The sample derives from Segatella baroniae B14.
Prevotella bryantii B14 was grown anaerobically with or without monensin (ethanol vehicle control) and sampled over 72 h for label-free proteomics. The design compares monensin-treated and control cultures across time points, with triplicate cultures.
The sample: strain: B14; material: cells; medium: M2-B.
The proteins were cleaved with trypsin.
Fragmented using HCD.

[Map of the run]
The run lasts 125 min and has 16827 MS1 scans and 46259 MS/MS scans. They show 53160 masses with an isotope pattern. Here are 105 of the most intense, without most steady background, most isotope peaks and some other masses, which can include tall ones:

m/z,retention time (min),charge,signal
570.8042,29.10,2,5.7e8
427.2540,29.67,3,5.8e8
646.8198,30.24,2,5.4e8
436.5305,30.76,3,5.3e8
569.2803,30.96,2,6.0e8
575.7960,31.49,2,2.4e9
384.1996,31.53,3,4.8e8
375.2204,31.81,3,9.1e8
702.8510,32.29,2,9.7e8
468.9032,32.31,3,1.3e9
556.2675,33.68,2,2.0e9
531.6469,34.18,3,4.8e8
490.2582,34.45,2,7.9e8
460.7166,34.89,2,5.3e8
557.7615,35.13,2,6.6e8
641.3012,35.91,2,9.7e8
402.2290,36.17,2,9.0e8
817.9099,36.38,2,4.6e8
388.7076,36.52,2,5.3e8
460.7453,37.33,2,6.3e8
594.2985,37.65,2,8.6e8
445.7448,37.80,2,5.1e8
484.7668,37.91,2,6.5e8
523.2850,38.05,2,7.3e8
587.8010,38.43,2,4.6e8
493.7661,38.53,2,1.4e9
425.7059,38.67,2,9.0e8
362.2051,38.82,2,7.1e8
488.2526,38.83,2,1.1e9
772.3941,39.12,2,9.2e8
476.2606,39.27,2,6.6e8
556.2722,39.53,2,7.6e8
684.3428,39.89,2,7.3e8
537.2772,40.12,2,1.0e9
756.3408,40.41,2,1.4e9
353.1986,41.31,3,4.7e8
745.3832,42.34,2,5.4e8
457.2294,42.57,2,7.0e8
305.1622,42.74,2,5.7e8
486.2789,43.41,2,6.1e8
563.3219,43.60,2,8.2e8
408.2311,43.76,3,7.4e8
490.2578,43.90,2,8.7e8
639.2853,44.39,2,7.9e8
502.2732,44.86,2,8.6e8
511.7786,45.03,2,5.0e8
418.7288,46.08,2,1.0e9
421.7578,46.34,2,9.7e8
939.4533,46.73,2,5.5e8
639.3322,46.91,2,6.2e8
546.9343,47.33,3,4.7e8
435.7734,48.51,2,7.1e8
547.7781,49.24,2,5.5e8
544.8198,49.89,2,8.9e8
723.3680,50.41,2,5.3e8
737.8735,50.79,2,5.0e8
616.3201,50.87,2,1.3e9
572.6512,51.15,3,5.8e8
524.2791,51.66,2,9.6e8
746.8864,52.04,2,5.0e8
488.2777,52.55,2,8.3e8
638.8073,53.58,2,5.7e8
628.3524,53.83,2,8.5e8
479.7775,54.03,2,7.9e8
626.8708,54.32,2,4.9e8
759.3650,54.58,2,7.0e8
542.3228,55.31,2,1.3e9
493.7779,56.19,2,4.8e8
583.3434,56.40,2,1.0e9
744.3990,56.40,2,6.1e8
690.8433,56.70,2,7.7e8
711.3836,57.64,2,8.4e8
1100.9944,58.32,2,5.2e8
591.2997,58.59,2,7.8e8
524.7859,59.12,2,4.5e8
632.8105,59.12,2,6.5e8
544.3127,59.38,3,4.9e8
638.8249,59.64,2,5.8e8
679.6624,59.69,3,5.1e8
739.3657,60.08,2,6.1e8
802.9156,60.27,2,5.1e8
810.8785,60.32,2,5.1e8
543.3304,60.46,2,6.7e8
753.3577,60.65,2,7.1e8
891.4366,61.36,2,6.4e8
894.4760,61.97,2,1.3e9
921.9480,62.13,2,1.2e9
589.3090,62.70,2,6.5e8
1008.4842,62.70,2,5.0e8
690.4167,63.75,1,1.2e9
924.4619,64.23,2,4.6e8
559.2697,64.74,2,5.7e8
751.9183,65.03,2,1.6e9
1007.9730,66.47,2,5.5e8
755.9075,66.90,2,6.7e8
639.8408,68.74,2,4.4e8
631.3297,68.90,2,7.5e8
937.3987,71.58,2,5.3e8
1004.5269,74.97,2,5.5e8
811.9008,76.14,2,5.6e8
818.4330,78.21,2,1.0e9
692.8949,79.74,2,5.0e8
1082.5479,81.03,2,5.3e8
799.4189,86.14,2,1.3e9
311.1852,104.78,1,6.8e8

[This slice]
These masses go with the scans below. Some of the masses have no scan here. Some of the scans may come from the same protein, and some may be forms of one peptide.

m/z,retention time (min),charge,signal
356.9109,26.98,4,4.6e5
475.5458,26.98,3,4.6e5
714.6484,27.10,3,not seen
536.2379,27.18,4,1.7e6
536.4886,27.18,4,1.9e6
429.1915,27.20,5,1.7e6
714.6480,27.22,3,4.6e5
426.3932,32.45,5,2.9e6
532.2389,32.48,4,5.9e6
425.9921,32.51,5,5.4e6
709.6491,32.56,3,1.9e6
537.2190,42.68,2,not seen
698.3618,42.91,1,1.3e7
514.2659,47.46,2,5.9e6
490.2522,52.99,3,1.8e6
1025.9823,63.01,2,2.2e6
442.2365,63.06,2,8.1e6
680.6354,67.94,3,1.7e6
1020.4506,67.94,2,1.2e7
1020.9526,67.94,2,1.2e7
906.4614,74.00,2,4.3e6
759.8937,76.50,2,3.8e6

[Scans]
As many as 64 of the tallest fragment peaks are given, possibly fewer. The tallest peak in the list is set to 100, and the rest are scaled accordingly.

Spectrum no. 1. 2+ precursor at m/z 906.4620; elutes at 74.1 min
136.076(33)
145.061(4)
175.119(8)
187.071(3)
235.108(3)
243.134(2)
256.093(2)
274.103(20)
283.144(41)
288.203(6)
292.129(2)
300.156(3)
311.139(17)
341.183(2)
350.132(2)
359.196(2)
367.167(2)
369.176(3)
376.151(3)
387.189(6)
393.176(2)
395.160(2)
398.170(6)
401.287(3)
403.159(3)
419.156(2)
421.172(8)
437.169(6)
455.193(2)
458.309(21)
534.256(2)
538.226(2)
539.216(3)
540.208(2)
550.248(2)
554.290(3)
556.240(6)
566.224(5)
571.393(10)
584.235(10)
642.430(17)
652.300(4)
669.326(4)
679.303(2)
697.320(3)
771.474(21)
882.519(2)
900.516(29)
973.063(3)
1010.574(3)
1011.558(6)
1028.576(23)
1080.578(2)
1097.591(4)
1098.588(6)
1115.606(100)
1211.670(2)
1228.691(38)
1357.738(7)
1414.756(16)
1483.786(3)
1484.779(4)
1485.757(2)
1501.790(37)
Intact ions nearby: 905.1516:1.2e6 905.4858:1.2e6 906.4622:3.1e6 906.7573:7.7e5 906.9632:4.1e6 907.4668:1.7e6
Labelled peaks:
  175.119 y1 +R
  288.203 y2 +L
  401.287 y3 +L
  458.309 y4 +G
  571.393 y5 +L
  642.430 y6 +A
  771.474 y7 +E
  900.516 y8 +E
  1028.576 y9 +Q
  1115.606 y10 +S
  1228.691 y11 +I
  1357.738 y12 +E
  1414.756 y13 +G
  1501.790 y14 +S
  311.139 b2 +YF
  398.170 b3 +S
  455.193 b4 +G
  584.235 b5 +E
  697.320 b6 +I
  1097.591 y10-H2O
  1098.588 y10-NH3
  1211.670 y11-NH3
  1483.786 y14-H2O
  566.224 b5-H2O
  679.303 b6-H2O
  283.144 a2
  556.240 a5
  669.326 a6
  145.061 int. SG
  187.071 int. GE
  235.108 int. FS
  243.134 int. EI
  256.093 int. SGE-H2O
  274.103 int. SGE
  292.129 int. FSG
  300.156 int. GEI
  387.189 int. SGEI
  421.172 int. FSGE
  136.076 Y immonium
  1484.779 y14-H2O isotope
Candidate: YFSGEISQEEALGLLR
Estimated probability: 0.99

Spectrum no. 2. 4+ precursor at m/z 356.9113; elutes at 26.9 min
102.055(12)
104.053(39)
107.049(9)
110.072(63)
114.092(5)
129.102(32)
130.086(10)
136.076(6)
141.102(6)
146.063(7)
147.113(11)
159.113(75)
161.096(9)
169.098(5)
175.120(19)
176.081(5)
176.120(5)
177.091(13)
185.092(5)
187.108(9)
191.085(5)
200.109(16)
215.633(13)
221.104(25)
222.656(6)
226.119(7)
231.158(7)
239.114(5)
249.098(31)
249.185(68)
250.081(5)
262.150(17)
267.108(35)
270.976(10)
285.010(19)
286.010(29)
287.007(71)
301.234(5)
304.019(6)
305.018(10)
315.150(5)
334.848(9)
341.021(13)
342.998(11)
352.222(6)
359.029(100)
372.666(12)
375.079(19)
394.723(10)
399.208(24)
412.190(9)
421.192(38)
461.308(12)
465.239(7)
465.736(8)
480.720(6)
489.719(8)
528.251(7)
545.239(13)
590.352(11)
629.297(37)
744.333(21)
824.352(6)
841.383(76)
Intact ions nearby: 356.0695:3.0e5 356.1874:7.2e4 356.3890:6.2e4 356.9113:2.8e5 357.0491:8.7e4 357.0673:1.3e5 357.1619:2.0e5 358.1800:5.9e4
Labelled peaks:
  175.120 y1 +R
  262.150 y2 +S
  399.208 y3 +H
  200.109 y3^2+
  528.251 y4 +E
  629.297 y5 +T
  315.150 y5^2+
  744.333 y6 +D
  372.666 y6^2+
  841.383 y7 +P
  421.192 y7^2+
  489.719 y8^2+ +H
  824.352 y7-NH3
  412.190 y7-H2O^2+
  480.720 y8-H2O^2+
  545.239 y9-H2O^2+
  191.085 a2
  102.055 E immonium
  104.053 M immonium
  110.072 H immonium
Candidate: MSVEHPDTEHSR
Estimated probability: 0.99

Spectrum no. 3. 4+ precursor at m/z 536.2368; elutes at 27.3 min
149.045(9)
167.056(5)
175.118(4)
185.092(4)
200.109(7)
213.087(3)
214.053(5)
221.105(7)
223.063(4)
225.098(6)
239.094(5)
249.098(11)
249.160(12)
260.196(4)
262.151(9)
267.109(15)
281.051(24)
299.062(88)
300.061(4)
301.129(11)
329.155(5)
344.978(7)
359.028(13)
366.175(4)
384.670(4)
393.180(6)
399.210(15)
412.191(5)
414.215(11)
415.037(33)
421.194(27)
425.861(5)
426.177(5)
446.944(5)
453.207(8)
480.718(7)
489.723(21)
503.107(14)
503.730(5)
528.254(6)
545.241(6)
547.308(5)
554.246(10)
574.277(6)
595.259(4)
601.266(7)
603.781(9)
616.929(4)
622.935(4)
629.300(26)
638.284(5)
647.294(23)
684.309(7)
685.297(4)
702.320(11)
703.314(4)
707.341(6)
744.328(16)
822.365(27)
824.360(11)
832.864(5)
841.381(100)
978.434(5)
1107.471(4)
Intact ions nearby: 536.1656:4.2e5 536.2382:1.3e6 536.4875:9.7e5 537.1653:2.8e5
Relative to scan 2, the neutral mass is about 717.30 Da heavier. The peaks in common include that scan's y3, y3^2+, y4, y5, y6, y7, y7^2+ and y8^2+.
Labelled peaks:
  175.118 y1 +R
  262.151 y2 +S
  399.210 y3 +H
  200.109 y3^2+
  528.254 y4 +E
  629.300 y5 +T
  744.328 y6 +D
  841.381 y7 +P
  421.194 y7^2+
  978.434 y8 +H
  489.723 y8^2+
  554.246 y9^2+ +E
  603.781 y10^2+ +V
  647.294 y11^2+ +S
  414.215 b3 +LYH
  702.320 b6 +SSN
  824.360 y7-NH3
  412.191 y7-H2O^2+
  480.718 y8-H2O^2+
  545.241 y9-H2O^2+
  595.259 y10-NH3^2+
  638.284 y11-H2O^2+
  684.309 b6-H2O
  685.297 b6-NH3
  249.160 a2
  185.092 int. PD-CO
  213.087 int. PD
  225.098 int. HS
  249.098 int. EH-H2O
  267.109 int. EH
  301.129 int. YH
  366.175 int. VEH
  453.207 int. SVEH
Candidate: LYHSSNM[Oxidation]SVEHPDTEHSR
Estimated probability: 0.99

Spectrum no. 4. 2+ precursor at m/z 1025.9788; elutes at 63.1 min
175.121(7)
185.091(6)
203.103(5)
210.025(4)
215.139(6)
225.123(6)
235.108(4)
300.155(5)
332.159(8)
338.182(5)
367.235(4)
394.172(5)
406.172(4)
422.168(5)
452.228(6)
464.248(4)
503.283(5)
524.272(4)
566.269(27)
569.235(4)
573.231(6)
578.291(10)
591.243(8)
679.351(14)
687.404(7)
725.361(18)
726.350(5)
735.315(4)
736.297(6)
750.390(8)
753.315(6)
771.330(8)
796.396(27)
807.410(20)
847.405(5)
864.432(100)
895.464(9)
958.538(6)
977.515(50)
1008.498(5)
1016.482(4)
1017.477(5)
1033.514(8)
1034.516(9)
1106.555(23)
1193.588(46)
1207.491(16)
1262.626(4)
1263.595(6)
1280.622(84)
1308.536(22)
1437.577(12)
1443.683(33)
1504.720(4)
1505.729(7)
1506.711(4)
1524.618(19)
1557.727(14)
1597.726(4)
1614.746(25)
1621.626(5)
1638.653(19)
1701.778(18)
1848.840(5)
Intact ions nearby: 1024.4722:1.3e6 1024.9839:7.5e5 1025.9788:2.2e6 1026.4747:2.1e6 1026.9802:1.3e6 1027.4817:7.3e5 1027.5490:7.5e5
Labelled peaks:
  175.121 y1 +R
  338.182 y2 +Y
  452.228 y3 +N
  566.269 y4 +N
  679.351 y5 +I
  750.390 y6 +A
  807.410 y7 +G
  864.432 y8 +G
  977.515 y9 +I
  1106.555 y10 +E
  1193.588 y11 +S
  1280.622 y12 +S
  1443.683 y13 +Y
  1557.727 y14 +N
  1614.746 y15 +G
  1701.778 y16 +S
  1848.840 y17 +F
  203.103 b2 +TT
  771.330 b7
  847.405 y8-NH3
  1263.595 y12-NH3
  1597.726 y15-NH3
  185.091 b2-H2O
  332.159 b3-H2O
  591.243 b6-NH3
  753.315 b7-H2O
  235.108 int. FS
  300.155 int. EIG
  406.172 int. FSGN
  422.168 int. SGNY
Candidate: TTFSGNYSSEIGGAINNYR
Estimated probability: 0.99

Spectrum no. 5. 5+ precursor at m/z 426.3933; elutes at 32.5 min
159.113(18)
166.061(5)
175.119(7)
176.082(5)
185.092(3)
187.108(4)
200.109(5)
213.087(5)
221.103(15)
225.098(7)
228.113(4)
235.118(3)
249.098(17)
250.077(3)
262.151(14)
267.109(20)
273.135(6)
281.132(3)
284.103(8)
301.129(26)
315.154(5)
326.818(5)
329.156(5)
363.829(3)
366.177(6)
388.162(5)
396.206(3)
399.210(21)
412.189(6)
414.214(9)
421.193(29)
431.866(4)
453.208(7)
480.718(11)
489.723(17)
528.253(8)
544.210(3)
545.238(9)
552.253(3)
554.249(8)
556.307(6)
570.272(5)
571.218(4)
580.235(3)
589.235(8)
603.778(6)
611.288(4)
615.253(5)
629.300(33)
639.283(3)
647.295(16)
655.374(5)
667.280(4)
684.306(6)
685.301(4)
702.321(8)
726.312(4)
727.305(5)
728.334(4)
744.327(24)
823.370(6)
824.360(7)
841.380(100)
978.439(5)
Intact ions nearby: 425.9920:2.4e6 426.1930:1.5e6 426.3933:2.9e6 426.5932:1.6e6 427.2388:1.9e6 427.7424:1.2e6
Labelled peaks:
  175.119 y1 +R
  262.151 y2 +S
  399.210 y3 +H
  200.109 y3^2+
  528.253 y4 +E
  629.300 y5 +T
  315.154 y5^2+
  744.327 y6 +D
  841.380 y7 +P
  421.193 y7^2+
  281.132 y7^3+
  978.439 y8 +H
  489.723 y8^2+
  326.818 y8^3+
  554.249 y9^2+ +E
  603.778 y10^2+ +V
  647.295 y11^2+ +S
  431.866 y11^3+
  414.214 b3 +LYH
  702.321 b6 +SSN
  611.288 y5-H2O
  726.312 y6-H2O
  727.305 y6-NH3
  823.370 y7-H2O
  824.360 y7-NH3
  412.189 y7-H2O^2+
  480.718 y8-H2O^2+
  545.238 y9-H2O^2+
  396.206 b3-H2O
  570.272 b5-H2O
  684.306 b6-H2O
  685.301 b6-NH3
  159.113 int. SV-CO
  185.092 int. PD-CO
  187.108 int. SV
  213.087 int. PD
  225.098 int. HS
  235.118 int. HP
  249.098 int. EH-H2O
  267.109 int. EH
  273.135 int. YH-CO
  301.129 int. YH
  366.177 int. VEH
  388.162 int. YHS
  453.208 int. SVEH
  580.235 int. PDTEH
Candidate: LYHSSNMSVEHPDTEHSR via the M+2 peak
Estimated probability: 0.99

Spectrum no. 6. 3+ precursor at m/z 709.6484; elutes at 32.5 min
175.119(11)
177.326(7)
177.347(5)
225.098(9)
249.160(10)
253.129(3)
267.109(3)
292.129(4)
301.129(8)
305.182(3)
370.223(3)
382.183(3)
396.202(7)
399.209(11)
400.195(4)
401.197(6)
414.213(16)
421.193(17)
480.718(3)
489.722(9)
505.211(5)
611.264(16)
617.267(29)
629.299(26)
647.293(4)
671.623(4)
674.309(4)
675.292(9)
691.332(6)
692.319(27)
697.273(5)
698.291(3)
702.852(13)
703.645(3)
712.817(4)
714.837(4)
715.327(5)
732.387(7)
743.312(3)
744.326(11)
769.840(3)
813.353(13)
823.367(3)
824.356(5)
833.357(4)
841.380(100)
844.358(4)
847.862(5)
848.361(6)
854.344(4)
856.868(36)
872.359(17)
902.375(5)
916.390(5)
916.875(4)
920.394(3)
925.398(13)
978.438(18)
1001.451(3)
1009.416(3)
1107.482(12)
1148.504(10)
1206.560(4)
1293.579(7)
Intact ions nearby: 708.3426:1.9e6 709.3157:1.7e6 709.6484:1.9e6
Labelled peaks:
  175.119 y1 +R
  399.209 y3 +HS
  629.299 y5 +TE
  744.326 y6 +D
  841.380 y7 +P
  421.193 y7^2+
  978.438 y8 +H
  489.722 y8^2+
  1107.482 y9 +E
  1206.560 y10 +V
  1293.579 y11 +S
  647.293 y11^2+
  712.817 y12^2+ +M
  769.840 y13^2+ +N
  813.353 y14^2+ +S
  856.868 y15^2+ +S
  925.398 y16^2+ +H
  617.267 y16^3+
  671.623 y17^3+ +Y
  414.213 b3 +LYH
  833.357 b7
  920.394 b8 +S
  1148.504 b10 +VE
  382.183 y3-NH3
  823.367 y7-H2O
  824.356 y7-NH3
  480.718 y8-H2O^2+
  847.862 y15-H2O^2+
  848.361 y15-NH3^2+
  916.390 y16-H2O^2+
  396.202 b3-H2O
  902.375 b8-H2O
  1001.451 b9-H2O
  249.160 a2
  703.645 precursor-NH3^3+
  225.098 int. HS
  267.109 int. EH
  301.129 int. YH
Candidate: LYHSSNMSVEHPDTEHSR via the M+1 peak
Estimated probability: 0.99

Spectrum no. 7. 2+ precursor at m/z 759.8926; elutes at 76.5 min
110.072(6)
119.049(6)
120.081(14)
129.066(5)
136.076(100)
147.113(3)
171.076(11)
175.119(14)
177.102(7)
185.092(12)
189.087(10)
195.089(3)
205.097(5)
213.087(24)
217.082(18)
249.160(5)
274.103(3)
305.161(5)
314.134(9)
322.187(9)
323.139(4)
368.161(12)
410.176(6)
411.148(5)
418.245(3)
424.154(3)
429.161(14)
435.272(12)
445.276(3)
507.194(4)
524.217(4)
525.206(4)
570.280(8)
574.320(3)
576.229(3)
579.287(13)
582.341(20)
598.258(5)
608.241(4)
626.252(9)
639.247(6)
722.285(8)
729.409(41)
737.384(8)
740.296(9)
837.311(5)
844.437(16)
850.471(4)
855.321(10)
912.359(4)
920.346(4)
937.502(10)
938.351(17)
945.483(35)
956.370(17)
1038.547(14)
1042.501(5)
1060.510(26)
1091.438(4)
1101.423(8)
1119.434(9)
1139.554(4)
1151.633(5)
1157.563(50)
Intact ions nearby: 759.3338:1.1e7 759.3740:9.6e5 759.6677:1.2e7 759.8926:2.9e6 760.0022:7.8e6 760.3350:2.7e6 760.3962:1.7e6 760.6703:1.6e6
Labelled peaks:
  147.113 y1 +K
  445.276 y4 +QAV
  574.320 y5 +E
  737.384 y6 +Y
  850.471 y7 +L
  937.502 y8 +S
  1038.547 y9 +T
  1151.633 y10 +L
  205.097 b2 +GF
  368.161 b3 +Y
  177.102 a2
  120.081 F immonium
  136.076 Y immonium
Candidate: GFYLTSLYEQAVK
Estimated probability: 0.99
Likely co-fragmented peptide: TDGSAGHNDTYPDTDFFLFR, charge 3, m/z 759.33; its peaks: y1 175.119, b2 217.082, b3 274.103, y2 322.187, y3 435.272, y4 582.341, b7 626.252, y5 729.409, b8 740.296, y6 844.437, b9 855.321, y7 945.483, b10 956.370, y8 1060.510, b11 1119.434, y9 1157.563

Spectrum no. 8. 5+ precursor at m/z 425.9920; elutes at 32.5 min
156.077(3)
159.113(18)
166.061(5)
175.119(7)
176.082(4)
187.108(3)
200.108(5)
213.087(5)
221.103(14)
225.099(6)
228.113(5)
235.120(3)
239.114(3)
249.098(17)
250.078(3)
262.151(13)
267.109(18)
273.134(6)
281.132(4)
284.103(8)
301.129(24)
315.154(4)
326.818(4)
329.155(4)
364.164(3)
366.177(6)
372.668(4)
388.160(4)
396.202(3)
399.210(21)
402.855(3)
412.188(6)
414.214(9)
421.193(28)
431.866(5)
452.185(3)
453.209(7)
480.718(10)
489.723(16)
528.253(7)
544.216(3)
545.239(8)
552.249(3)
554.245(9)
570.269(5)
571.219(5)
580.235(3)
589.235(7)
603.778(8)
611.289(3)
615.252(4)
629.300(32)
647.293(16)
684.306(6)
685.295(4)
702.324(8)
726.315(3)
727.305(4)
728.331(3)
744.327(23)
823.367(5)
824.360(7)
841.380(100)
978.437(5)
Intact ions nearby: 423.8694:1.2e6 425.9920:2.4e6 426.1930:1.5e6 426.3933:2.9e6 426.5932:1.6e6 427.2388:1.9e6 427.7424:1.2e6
Compared with scan 3, the neutral mass is about 15.99 Da lighter. Shared peaks include that scan's y6, y7, y7^2+, y8, y8^2+, y9^2+, y10^2+ and y11^2+.
Labelled peaks:
  175.119 y1 +R
  262.151 y2 +S
  399.210 y3 +H
  200.108 y3^2+
  528.253 y4 +E
  629.300 y5 +T
  315.154 y5^2+
  744.327 y6 +D
  372.668 y6^2+
  841.380 y7 +P
  421.193 y7^2+
  281.132 y7^3+
  978.437 y8 +H
  489.723 y8^2+
  326.818 y8^3+
  554.245 y9^2+ +E
  603.778 y10^2+ +V
  402.855 y10^3+
  647.293 y11^2+ +S
  431.866 y11^3+
  414.214 b3 +LYH
  702.324 b6 +SSN
  611.289 y5-H2O
  726.315 y6-H2O
  727.305 y6-NH3
  823.367 y7-H2O
  824.360 y7-NH3
  412.188 y7-H2O^2+
  480.718 y8-H2O^2+
  545.239 y9-H2O^2+
  396.202 b3-H2O
  570.269 b5-H2O
  684.306 b6-H2O
  685.295 b6-NH3
  452.185 b8-NH3^2+
  159.113 int. SV-CO
  187.108 int. SV
  213.087 int. PD
  225.099 int. HS
  235.120 int. HP
  239.114 int. EH-CO
  249.098 int. EH-H2O
  267.109 int. EH
  273.134 int. YH-CO
  301.129 int. YH
  364.164 int. EHP
  366.177 int. VEH
  388.160 int. YHS
  453.209 int. SVEH
  580.235 int. PDTEH
Candidate: LYHSSNMSVEHPDTEHSR
Estimated probability: 0.99

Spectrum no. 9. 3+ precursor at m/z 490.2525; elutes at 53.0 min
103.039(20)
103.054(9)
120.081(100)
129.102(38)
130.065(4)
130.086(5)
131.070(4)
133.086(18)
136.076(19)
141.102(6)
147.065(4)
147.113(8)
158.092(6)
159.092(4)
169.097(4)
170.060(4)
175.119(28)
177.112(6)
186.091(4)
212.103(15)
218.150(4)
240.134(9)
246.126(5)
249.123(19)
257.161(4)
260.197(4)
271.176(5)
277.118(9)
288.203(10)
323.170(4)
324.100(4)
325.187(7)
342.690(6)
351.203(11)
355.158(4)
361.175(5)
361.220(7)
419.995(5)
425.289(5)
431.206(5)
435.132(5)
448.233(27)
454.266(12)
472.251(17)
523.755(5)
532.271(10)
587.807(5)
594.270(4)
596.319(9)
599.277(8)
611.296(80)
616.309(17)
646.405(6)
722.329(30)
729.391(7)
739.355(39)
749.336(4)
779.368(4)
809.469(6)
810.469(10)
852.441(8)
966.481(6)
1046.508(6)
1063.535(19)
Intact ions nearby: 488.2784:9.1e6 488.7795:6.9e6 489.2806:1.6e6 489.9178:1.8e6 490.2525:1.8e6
Labelled peaks:
  175.119 y1 +R
  288.203 y2 +I
  448.233 y3 +C[Carbamidomethyl]
  611.296 y4 +Y
  739.355 y5 +Q
  852.441 y6 +I
  966.481 y7 +N
  1063.535 y8 +P
  532.271 y8^2+
  596.319 y9^2+ +K
  277.118 b2 +FE
  616.309 b5 +KPN
  729.391 b6 +I
  158.092 y1-NH3
  271.176 y2-NH3
  431.206 y3-NH3
  594.270 y4-NH3
  722.329 y5-NH3
  1046.508 y8-NH3
  523.755 y8-NH3^2+
  587.807 y9-NH3^2+
  599.277 b5-NH3
  249.123 a2
  212.103 int. PN
  324.100 int. YC[Carbamidomethyl]
  325.187 int. PNI
  120.081 F immonium
  136.076 Y immonium
Candidate: FEKPNIQYC[Carbamidomethyl]IR via the M+1 peak
Estimated probability: 0.99

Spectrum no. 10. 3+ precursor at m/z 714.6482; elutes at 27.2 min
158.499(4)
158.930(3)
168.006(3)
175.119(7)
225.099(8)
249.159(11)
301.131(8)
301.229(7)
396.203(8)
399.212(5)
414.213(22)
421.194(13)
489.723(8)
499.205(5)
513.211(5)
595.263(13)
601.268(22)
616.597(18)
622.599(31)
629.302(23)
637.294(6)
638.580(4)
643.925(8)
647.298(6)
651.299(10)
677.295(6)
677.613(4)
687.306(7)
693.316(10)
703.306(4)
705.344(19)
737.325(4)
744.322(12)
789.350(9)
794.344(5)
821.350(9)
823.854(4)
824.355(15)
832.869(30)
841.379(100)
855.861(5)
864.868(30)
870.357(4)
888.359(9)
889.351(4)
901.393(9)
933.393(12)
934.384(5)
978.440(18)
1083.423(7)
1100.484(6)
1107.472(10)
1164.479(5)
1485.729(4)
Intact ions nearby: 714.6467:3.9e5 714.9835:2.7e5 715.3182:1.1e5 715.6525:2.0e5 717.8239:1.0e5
The same neutral mass as scan 3, at another charge and at about the same time. The peaks in common include that scan's y3, y5, y6, y7, y7^2+, y8, y8^2+ and y11^2+.
Labelled peaks:
  175.119 y1 +R
  399.212 y3 +HS
  629.302 y5 +TE
  744.322 y6 +D
  841.379 y7 +P
  421.194 y7^2+
  978.440 y8 +H
  489.723 y8^2+
  1107.472 y9 +E
  647.298 y11^2+ +SV
  821.350 y14^2+ +SNM[Oxidation]
  864.868 y15^2+ +S
  933.393 y16^2+ +H
  622.599 y16^3+
  414.213 b3 +LYH
  1164.479 b10
  824.355 y7-NH3
  595.263 y10-NH3^2+
  789.350 y14-CH4SO^2+
  832.869 y15-CH4SO^2+
  855.861 y15-H2O^2+
  901.393 y16-CH4SO^2+
  396.203 b3-H2O
  249.159 a2
  693.316 precursor-CH4SO^3+
  225.099 int. HS
  301.131 int. YH
Candidate: LYHSSNM[Oxidation]SVEHPDTEHSR
Estimated probability: 0.99

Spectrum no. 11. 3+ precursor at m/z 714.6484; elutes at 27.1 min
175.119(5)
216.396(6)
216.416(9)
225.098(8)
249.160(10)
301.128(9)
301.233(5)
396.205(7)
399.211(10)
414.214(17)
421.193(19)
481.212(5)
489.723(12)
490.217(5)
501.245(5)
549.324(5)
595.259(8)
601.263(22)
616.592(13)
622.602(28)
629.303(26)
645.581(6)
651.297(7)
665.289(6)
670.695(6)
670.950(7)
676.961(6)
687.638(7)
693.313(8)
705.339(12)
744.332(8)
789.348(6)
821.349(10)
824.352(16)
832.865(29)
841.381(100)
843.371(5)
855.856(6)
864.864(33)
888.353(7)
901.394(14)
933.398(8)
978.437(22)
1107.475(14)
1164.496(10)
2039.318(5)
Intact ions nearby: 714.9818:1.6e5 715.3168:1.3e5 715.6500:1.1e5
The same precursor as scan 10 and at about the same time. The peaks in common include scan 10's y7^2+, y8, y8^2+, y9, y14^2+, y15^2+, y16^2+ and y16^3+.
Labelled peaks:
  175.119 y1 +R
  399.211 y3 +HS
  629.303 y5 +TE
  744.332 y6 +D
  841.381 y7 +P
  421.193 y7^2+
  978.437 y8 +H
  489.723 y8^2+
  1107.475 y9 +E
  821.349 y14^2+
  864.864 y15^2+ +S
  933.398 y16^2+ +H
  622.602 y16^3+
  414.214 b3 +LYH
  501.245 b4 +S
  1164.496 b10
  824.352 y7-NH3
  481.212 y8-NH3^2+
  595.259 y10-NH3^2+
  789.348 y14-CH4SO^2+
  832.865 y15-CH4SO^2+
  855.856 y15-H2O^2+
  901.394 y16-CH4SO^2+
  396.205 b3-H2O
  249.160 a2
  693.313 precursor-CH4SO^3+
  225.098 int. HS
  301.128 int. YH
Candidate: LYHSSNM[Oxidation]SVEHPDTEHSR
Estimated probability: 0.99

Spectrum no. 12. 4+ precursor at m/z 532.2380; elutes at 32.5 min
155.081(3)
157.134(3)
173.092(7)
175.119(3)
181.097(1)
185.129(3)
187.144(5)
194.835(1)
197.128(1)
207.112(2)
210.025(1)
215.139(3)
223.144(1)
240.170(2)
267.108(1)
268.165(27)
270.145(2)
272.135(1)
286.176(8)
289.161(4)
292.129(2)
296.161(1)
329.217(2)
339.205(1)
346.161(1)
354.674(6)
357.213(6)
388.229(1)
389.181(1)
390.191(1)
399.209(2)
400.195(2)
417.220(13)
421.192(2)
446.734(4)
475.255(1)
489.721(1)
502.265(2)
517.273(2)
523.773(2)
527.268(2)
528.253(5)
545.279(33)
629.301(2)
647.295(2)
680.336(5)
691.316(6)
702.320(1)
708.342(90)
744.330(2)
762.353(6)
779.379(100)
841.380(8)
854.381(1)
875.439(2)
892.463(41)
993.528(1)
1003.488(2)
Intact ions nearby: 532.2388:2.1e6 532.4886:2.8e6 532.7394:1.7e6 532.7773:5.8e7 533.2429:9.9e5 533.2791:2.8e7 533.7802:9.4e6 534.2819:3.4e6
The same neutral mass as scan 8, in a different charge state and at about the same time. Recurring here: scan 8's y3, y4, y5, y6, y7, y7^2+, y8^2+ and y11^2+.
Labelled peaks:
  175.119 y1 +R
  399.209 y3 +HS
  528.253 y4 +E
  629.301 y5 +T
  744.330 y6 +D
  841.380 y7 +P
  421.192 y7^2+
  489.721 y8^2+ +H
  647.295 y11^2+ +SVE
  702.320 b6
Candidate: LYHSSNMSVEHPDTEHSR
Estimated probability: 0.90
Likely co-fragmented peptide: ATLAYQQNR, charge 2, m/z 532.78; its peaks: b2 173.092, b3 286.176, y2 289.161, b4 357.213, y3 417.220, y4 545.279, y5 708.342, y6 779.379, y7 892.463

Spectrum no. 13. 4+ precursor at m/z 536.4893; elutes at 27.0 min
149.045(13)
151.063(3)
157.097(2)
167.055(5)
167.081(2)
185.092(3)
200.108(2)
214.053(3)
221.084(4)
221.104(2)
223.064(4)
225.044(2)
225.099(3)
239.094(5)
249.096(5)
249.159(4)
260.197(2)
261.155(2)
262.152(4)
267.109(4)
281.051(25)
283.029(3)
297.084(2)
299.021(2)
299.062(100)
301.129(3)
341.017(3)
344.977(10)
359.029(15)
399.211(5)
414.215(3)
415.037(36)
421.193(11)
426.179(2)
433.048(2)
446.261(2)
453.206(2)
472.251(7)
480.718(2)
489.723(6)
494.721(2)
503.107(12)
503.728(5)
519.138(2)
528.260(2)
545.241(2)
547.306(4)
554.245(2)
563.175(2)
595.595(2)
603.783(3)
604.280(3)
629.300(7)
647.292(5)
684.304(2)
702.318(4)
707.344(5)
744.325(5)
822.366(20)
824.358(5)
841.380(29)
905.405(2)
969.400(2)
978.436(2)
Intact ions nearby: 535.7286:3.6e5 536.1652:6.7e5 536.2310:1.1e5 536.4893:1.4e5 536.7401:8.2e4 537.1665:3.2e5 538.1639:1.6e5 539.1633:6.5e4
Labelled peaks:
  262.152 y2 +SR
  399.211 y3 +H
  200.108 y3^2+
  528.260 y4 +E
  629.300 y5 +T
  744.325 y6 +D
  841.380 y7 +P
  421.193 y7^2+
  978.436 y8 +H
  489.723 y8^2+
  554.245 y9^2+ +E
  603.783 y10^2+ +V
  647.292 y11^2+ +S
  414.215 b3 +LYH
  702.318 b6 +SSN
  824.358 y7-NH3
  480.718 y8-H2O^2+
  545.241 y9-H2O^2+
  684.304 b6-H2O
  249.159 a2
  453.206 int. SVEH
  604.280 y10^2+ isotope
Candidate: LYHSSNM[Oxidation]SVEHPDTEHSR via the M+1 peak
Estimated probability: 0.99

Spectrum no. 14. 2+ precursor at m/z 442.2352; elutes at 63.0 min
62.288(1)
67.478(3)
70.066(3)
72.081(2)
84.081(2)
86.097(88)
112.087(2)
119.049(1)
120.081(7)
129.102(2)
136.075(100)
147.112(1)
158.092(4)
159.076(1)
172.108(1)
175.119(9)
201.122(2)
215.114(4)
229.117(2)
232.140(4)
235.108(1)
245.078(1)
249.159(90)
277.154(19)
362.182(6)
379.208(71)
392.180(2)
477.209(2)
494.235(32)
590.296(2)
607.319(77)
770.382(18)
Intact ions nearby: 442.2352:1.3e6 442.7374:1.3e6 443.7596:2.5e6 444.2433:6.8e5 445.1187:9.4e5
Labelled peaks:
  175.119 y1 +R
  232.140 y2 +G
  379.208 y3 +F
  494.235 y4 +D
  607.319 y5 +L
  770.382 y6 +Y
  277.154 b2 +LY
  158.092 y1-NH3
  215.114 y2-NH3
  362.182 y3-NH3
  477.209 y4-NH3
  590.296 y5-NH3
  249.159 a2
  201.122 int. LD-CO
  229.117 int. LD
  392.180 int. YLD
  86.097 L/I immonium
  112.087 R-NH3 immonium
  120.081 F immonium
  136.075 Y immonium
Candidate: LYLDFGR
Estimated probability: 0.99

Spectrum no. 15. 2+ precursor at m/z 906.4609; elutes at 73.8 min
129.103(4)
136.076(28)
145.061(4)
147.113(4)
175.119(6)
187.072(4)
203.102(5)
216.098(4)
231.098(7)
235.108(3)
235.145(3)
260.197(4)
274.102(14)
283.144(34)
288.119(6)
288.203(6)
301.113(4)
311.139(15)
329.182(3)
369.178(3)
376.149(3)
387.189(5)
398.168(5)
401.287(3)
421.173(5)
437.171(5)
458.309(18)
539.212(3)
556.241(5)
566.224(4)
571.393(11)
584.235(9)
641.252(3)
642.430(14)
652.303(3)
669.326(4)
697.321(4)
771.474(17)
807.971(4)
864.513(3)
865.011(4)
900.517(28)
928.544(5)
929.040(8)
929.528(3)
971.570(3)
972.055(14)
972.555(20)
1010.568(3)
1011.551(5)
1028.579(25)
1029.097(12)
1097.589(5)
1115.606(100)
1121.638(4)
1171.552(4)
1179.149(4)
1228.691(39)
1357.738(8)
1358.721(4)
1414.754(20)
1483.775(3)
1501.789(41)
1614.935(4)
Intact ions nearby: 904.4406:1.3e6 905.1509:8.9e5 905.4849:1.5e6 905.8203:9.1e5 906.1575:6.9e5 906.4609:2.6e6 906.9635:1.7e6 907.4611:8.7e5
Same precursor as scan 1 and at about the same time. Recurring here: scan 1's y7, y8, y9, y10, y11, y12, y13 and y14.
Labelled peaks:
  175.119 y1 +R
  288.203 y2 +L
  401.287 y3 +L
  458.309 y4 +G
  571.393 y5 +L
  642.430 y6 +A
  771.474 y7 +E
  900.517 y8 +E
  1028.579 y9 +Q
  1115.606 y10 +S
  1228.691 y11 +I
  1357.738 y12 +E
  1414.754 y13 +G
  1501.789 y14 +S
  311.139 b2 +YF
  398.168 b3 +S
  584.235 b5 +GE
  697.321 b6 +I
  1010.568 y9-H2O
  1011.551 y9-NH3
  1097.589 y10-H2O
  1483.775 y14-H2O
  566.224 b5-H2O
  283.144 a2
  556.241 a5
  669.326 a6
  145.061 int. SG
  187.072 int. GE
  216.098 int. SQ
  235.108 int. FS
  274.102 int. SGE
  329.182 int. ISQ
  387.189 int. SGEI
  421.173 int. FSGE
  136.076 Y immonium
Candidate: YFSGEISQEEALGLLR
Estimated probability: 0.99

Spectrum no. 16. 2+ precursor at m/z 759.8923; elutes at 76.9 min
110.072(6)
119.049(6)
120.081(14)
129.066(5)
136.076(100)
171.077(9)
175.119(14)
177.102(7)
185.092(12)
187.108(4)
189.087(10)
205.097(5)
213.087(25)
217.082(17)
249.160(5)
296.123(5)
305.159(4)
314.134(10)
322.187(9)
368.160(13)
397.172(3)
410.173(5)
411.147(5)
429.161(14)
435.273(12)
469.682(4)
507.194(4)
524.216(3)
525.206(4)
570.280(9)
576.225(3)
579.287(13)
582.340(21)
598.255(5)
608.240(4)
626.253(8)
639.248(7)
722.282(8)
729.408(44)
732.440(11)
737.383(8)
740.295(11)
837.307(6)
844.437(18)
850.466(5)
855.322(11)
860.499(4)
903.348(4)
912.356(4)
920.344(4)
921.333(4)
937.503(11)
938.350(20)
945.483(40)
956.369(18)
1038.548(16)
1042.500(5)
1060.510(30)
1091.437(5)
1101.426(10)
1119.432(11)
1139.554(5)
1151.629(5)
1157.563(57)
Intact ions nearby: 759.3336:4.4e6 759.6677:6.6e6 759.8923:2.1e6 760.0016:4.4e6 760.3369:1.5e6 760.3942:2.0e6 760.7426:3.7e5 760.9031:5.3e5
The same precursor as scan 7 and at about the same time. The peaks in common include that scan's b2, b3, y6, y7, y8, y9 and y10.
Labelled peaks:
  737.383 y6
  850.466 y7 +L
  937.503 y8 +S
  1038.548 y9 +T
  1151.629 y10 +L
  205.097 b2 +GF
  368.160 b3 +Y
  177.102 a2
  120.081 F immonium
  136.076 Y immonium
Candidate: GFYLTSLYEQAVK
Estimated probability: 0.99
Likely co-fragmented peptide: TDGSAGHNDTYPDTDFFLFR, charge 3, m/z 759.33; its peaks: y1 175.119, b2 217.082, y2 322.187, y3 435.273, y4 582.340, b7 626.253, y5 729.408, b8 740.295, y6 844.437, b9 855.322, y7 945.483, b10 956.369, y8 1060.510, b11 1119.432, y9 1157.563

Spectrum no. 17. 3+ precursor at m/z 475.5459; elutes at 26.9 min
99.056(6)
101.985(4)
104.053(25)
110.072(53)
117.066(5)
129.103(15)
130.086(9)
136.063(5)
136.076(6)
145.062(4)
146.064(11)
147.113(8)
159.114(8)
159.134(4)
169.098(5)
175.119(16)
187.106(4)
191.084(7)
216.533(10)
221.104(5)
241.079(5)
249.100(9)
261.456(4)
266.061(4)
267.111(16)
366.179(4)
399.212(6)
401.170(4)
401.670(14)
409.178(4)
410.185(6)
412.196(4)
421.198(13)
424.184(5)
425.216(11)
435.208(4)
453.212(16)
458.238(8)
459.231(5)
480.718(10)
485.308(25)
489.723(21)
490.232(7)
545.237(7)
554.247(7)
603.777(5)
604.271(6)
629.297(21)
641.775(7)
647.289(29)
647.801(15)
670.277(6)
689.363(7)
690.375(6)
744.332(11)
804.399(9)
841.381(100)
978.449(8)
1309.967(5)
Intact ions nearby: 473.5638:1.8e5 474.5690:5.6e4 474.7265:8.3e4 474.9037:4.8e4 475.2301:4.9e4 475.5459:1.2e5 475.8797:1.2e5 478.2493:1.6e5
Same neutral mass as scan 2, in a different charge state and at about the same time. Recurring here: scan 2's y1, y3, y5, y6, y7, y7^2+ and y8^2+.
Labelled peaks:
  175.119 y1 +R
  399.212 y3 +HS
  629.297 y5 +TE
  744.332 y6 +D
  841.381 y7 +P
  421.198 y7^2+
  978.449 y8 +H
  489.723 y8^2+
  554.247 y9^2+ +E
  603.777 y10^2+ +V
  647.289 y11^2+ +S
  412.196 y7-H2O^2+
  480.718 y8-H2O^2+
  545.237 y9-H2O^2+
  191.084 a2
  249.100 int. EH-H2O
  267.111 int. EH
  366.179 int. VEH
  453.212 int. SVEH
  104.053 M immonium
  110.072 H immonium
Candidate: MSVEHPDTEHSR
Estimated probability: 0.99

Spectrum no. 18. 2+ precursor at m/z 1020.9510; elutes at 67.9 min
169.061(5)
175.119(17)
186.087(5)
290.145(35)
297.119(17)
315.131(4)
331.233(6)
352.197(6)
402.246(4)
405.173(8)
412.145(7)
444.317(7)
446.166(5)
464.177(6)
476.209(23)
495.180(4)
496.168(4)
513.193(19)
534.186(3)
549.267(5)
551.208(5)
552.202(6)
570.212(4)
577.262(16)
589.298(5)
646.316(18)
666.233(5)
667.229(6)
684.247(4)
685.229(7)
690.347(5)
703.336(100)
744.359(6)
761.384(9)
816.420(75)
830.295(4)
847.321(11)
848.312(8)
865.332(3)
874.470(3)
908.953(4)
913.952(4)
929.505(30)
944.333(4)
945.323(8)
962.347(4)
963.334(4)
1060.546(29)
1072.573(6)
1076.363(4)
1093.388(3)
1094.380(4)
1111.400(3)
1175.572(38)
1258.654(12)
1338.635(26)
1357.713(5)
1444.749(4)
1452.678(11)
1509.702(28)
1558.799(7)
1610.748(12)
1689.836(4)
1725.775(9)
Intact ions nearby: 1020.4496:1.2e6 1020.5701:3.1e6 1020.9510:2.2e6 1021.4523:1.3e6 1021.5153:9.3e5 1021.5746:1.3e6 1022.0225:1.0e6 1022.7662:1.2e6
Labelled peaks:
  175.119 y1 +R
  290.145 y2 +D
  405.173 y3 +N[Deamidated]
  476.209 y4 +A
  589.298 y5 +I
  646.316 y6 +G
  703.336 y7 +G
  816.420 y8 +I
  929.505 y9 +I
  1060.546 y10 +M
  1175.572 y11 +D
  1338.635 y12 +Y
  1452.678 y13 +N
  1509.702 y14 +G
  1610.748 y15 +T
  1725.775 y16 +D
  315.131 b3 +EGQ
  865.332 b8
  1111.400 b10 +DM
  169.061 b2-H2O
  297.119 b3-H2O
  412.145 b4-H2O
  513.193 b5-H2O
  570.212 b6-H2O
  847.321 b8-H2O
  848.312 b8-NH3
  962.347 b9-H2O
  963.334 b9-NH3
  1093.388 b10-H2O
  1094.380 b10-NH3
  186.087 int. GQ
Candidate: EGQDTGNYDMIIGGIAN[Deamidated]DR via the M+1 peak
Estimated probability: 0.90

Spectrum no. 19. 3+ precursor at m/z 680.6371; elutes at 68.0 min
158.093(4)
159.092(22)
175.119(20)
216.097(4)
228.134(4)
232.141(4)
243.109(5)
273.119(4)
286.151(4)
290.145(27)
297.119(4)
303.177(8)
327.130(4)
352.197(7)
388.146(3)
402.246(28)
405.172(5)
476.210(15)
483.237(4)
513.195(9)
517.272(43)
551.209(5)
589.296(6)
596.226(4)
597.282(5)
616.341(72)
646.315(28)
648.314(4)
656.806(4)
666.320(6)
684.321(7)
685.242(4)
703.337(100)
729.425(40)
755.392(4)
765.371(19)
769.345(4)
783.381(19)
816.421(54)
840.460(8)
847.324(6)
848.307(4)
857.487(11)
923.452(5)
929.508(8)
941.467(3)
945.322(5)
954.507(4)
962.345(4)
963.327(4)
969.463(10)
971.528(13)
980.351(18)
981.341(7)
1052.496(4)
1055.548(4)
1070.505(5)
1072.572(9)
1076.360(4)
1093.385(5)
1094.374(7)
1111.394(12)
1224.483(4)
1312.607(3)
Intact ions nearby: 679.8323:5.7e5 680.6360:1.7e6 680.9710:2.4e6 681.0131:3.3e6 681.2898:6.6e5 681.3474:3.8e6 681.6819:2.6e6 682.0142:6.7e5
Labelled peaks:
  175.119 y1 +R
  290.145 y2 +D
  405.172 y3 +N[Deamidated]
  476.210 y4 +A
  589.296 y5 +I
  646.315 y6 +G
  703.337 y7 +G
  816.421 y8 +I
  929.508 y9 +I
  980.351 b9
  1111.394 b10 +M
  1224.483 b11 +I
  158.093 y1-NH3
  273.119 y2-NH3
  388.146 y3-NH3
  297.119 b3-H2O
  513.195 b5-H2O
  685.242 b7-NH3
  847.324 b8-H2O
  848.307 b8-NH3
  962.345 b9-H2O
  963.327 b9-NH3
  1093.385 b10-H2O
  1094.374 b10-NH3
  228.134 int. IGG
Candidate: EGQDTGNYDMIIGGIAN[Deamidated]DR
Estimated probability: 0.99

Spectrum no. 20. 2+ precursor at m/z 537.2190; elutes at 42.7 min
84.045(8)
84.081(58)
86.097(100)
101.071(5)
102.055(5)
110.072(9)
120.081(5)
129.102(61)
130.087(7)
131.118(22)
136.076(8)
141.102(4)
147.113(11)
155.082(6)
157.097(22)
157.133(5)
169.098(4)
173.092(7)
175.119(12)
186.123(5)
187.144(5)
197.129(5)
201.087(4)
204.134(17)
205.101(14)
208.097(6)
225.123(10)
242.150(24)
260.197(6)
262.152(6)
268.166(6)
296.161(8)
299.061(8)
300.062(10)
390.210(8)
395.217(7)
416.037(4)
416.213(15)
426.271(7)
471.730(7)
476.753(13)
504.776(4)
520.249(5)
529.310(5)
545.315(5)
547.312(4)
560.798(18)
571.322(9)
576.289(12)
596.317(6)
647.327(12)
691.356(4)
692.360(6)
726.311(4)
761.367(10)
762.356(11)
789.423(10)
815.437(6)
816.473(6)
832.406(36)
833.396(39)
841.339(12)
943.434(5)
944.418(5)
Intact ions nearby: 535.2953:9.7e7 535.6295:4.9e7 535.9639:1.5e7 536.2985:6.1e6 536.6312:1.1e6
Labelled peaks: no assignments
Candidate: unidentified

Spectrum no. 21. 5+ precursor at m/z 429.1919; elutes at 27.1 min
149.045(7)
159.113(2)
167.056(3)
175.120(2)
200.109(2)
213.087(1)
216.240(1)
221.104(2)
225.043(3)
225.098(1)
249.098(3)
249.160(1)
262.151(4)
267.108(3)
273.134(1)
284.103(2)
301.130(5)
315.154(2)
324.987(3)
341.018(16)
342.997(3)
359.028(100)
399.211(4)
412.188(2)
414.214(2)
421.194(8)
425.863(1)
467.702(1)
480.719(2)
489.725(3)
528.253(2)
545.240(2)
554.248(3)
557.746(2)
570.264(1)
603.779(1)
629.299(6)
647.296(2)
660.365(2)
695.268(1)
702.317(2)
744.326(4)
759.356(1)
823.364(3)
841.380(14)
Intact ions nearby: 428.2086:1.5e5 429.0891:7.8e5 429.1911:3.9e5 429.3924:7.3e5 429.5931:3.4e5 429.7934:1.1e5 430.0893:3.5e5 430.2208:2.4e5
The same neutral mass as scan 11, in a different charge state and at about the same time. The peaks in common include that scan's b3, y1, y3, y5, y6, y7, y7^2+ and y8^2+.
Labelled peaks:
  175.120 y1 +R
  262.151 y2 +S
  399.211 y3 +H
  200.109 y3^2+
  528.253 y4 +E
  629.299 y5 +T
  315.154 y5^2+
  744.326 y6 +D
  841.380 y7 +P
  421.194 y7^2+
  489.725 y8^2+ +H
  554.248 y9^2+ +E
  603.779 y10^2+ +V
  647.296 y11^2+ +S
  414.214 b3 +LYH
  702.317 b6 +SSN
  823.364 y7-H2O
  412.188 y7-H2O^2+
  480.719 y8-H2O^2+
  545.240 y9-H2O^2+
  570.264 b5-H2O
  249.160 a2
Candidate: LYHSSNM[Oxidation]SVEHPDTEHSR
Estimated probability: 0.99

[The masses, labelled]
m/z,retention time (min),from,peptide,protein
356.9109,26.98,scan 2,MSVEHPDTEHSR,Uncharacterized protein (D8DYE9)
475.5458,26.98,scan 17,MSVEHPDTEHSR,Uncharacterized protein (D8DYE9)
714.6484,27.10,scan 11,LYHSSNM[Oxidation]SVEHPDTEHSR,Uncharacterized protein (D8DYE9)
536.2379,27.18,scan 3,LYHSSNM[Oxidation]SVEHPDTEHSR,Uncharacterized protein (D8DYE9)
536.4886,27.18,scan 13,LYHSSNM[Oxidation]SVEHPDTEHSR via the M+1 peak,Uncharacterized protein (D8DYE9)
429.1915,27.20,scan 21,LYHSSNM[Oxidation]SVEHPDTEHSR,Uncharacterized protein (D8DYE9)
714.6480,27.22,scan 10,LYHSSNM[Oxidation]SVEHPDTEHSR,Uncharacterized protein (D8DYE9)
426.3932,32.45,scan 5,LYHSSNMSVEHPDTEHSR via the M+2 peak,Uncharacterized protein (D8DYE9)
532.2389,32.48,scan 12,LYHSSNMSVEHPDTEHSR,Uncharacterized protein (D8DYE9)
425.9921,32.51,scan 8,LYHSSNMSVEHPDTEHSR,Uncharacterized protein (D8DYE9)
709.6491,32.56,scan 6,LYHSSNMSVEHPDTEHSR via the M+1 peak,Uncharacterized protein (D8DYE9)
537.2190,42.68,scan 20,no label,-
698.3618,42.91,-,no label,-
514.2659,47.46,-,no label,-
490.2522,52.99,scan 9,FEKPNIQYC[Carbamidomethyl]IR via the M+1 peak,Uncharacterized protein (D8DYE9)
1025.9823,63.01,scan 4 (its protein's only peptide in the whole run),TTFSGNYSSEIGGAINNYR,Asn/thr-rich family protein (D8DUC8) (rests on one peptide)
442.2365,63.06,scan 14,LYLDFGR,Uncharacterized protein (D8DYE9)
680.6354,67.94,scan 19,EGQDTGNYDMIIGGIAN[Deamidated]DR,Uncharacterized protein (D8DYE9)
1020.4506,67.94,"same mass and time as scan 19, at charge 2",EGQDTGNYDMIIGGIAN[Deamidated]DR,Uncharacterized protein (D8DYE9)
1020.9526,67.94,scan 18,EGQDTGNYDMIIGGIAN[Deamidated]DR via the M+1 peak,Uncharacterized protein (D8DYE9)
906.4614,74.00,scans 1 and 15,YFSGEISQEEALGLLR,Uncharacterized protein (D8DYE9)
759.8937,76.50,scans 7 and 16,GFYLTSLYEQAVK,Uncharacterized protein (D8DYE9)

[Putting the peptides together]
- Scans 1, 2, 3, 5, 6, 7, 8, 9, 10, 11, 12, 13, 14, 15, 16, 17, 18, 19 and 21: 7 peptides of Uncharacterized protein (PBR_0689, D8DYE9, Segatella baroniae). These scans cover residues 3-40, 87-105 and 113-139 of its 156 residues.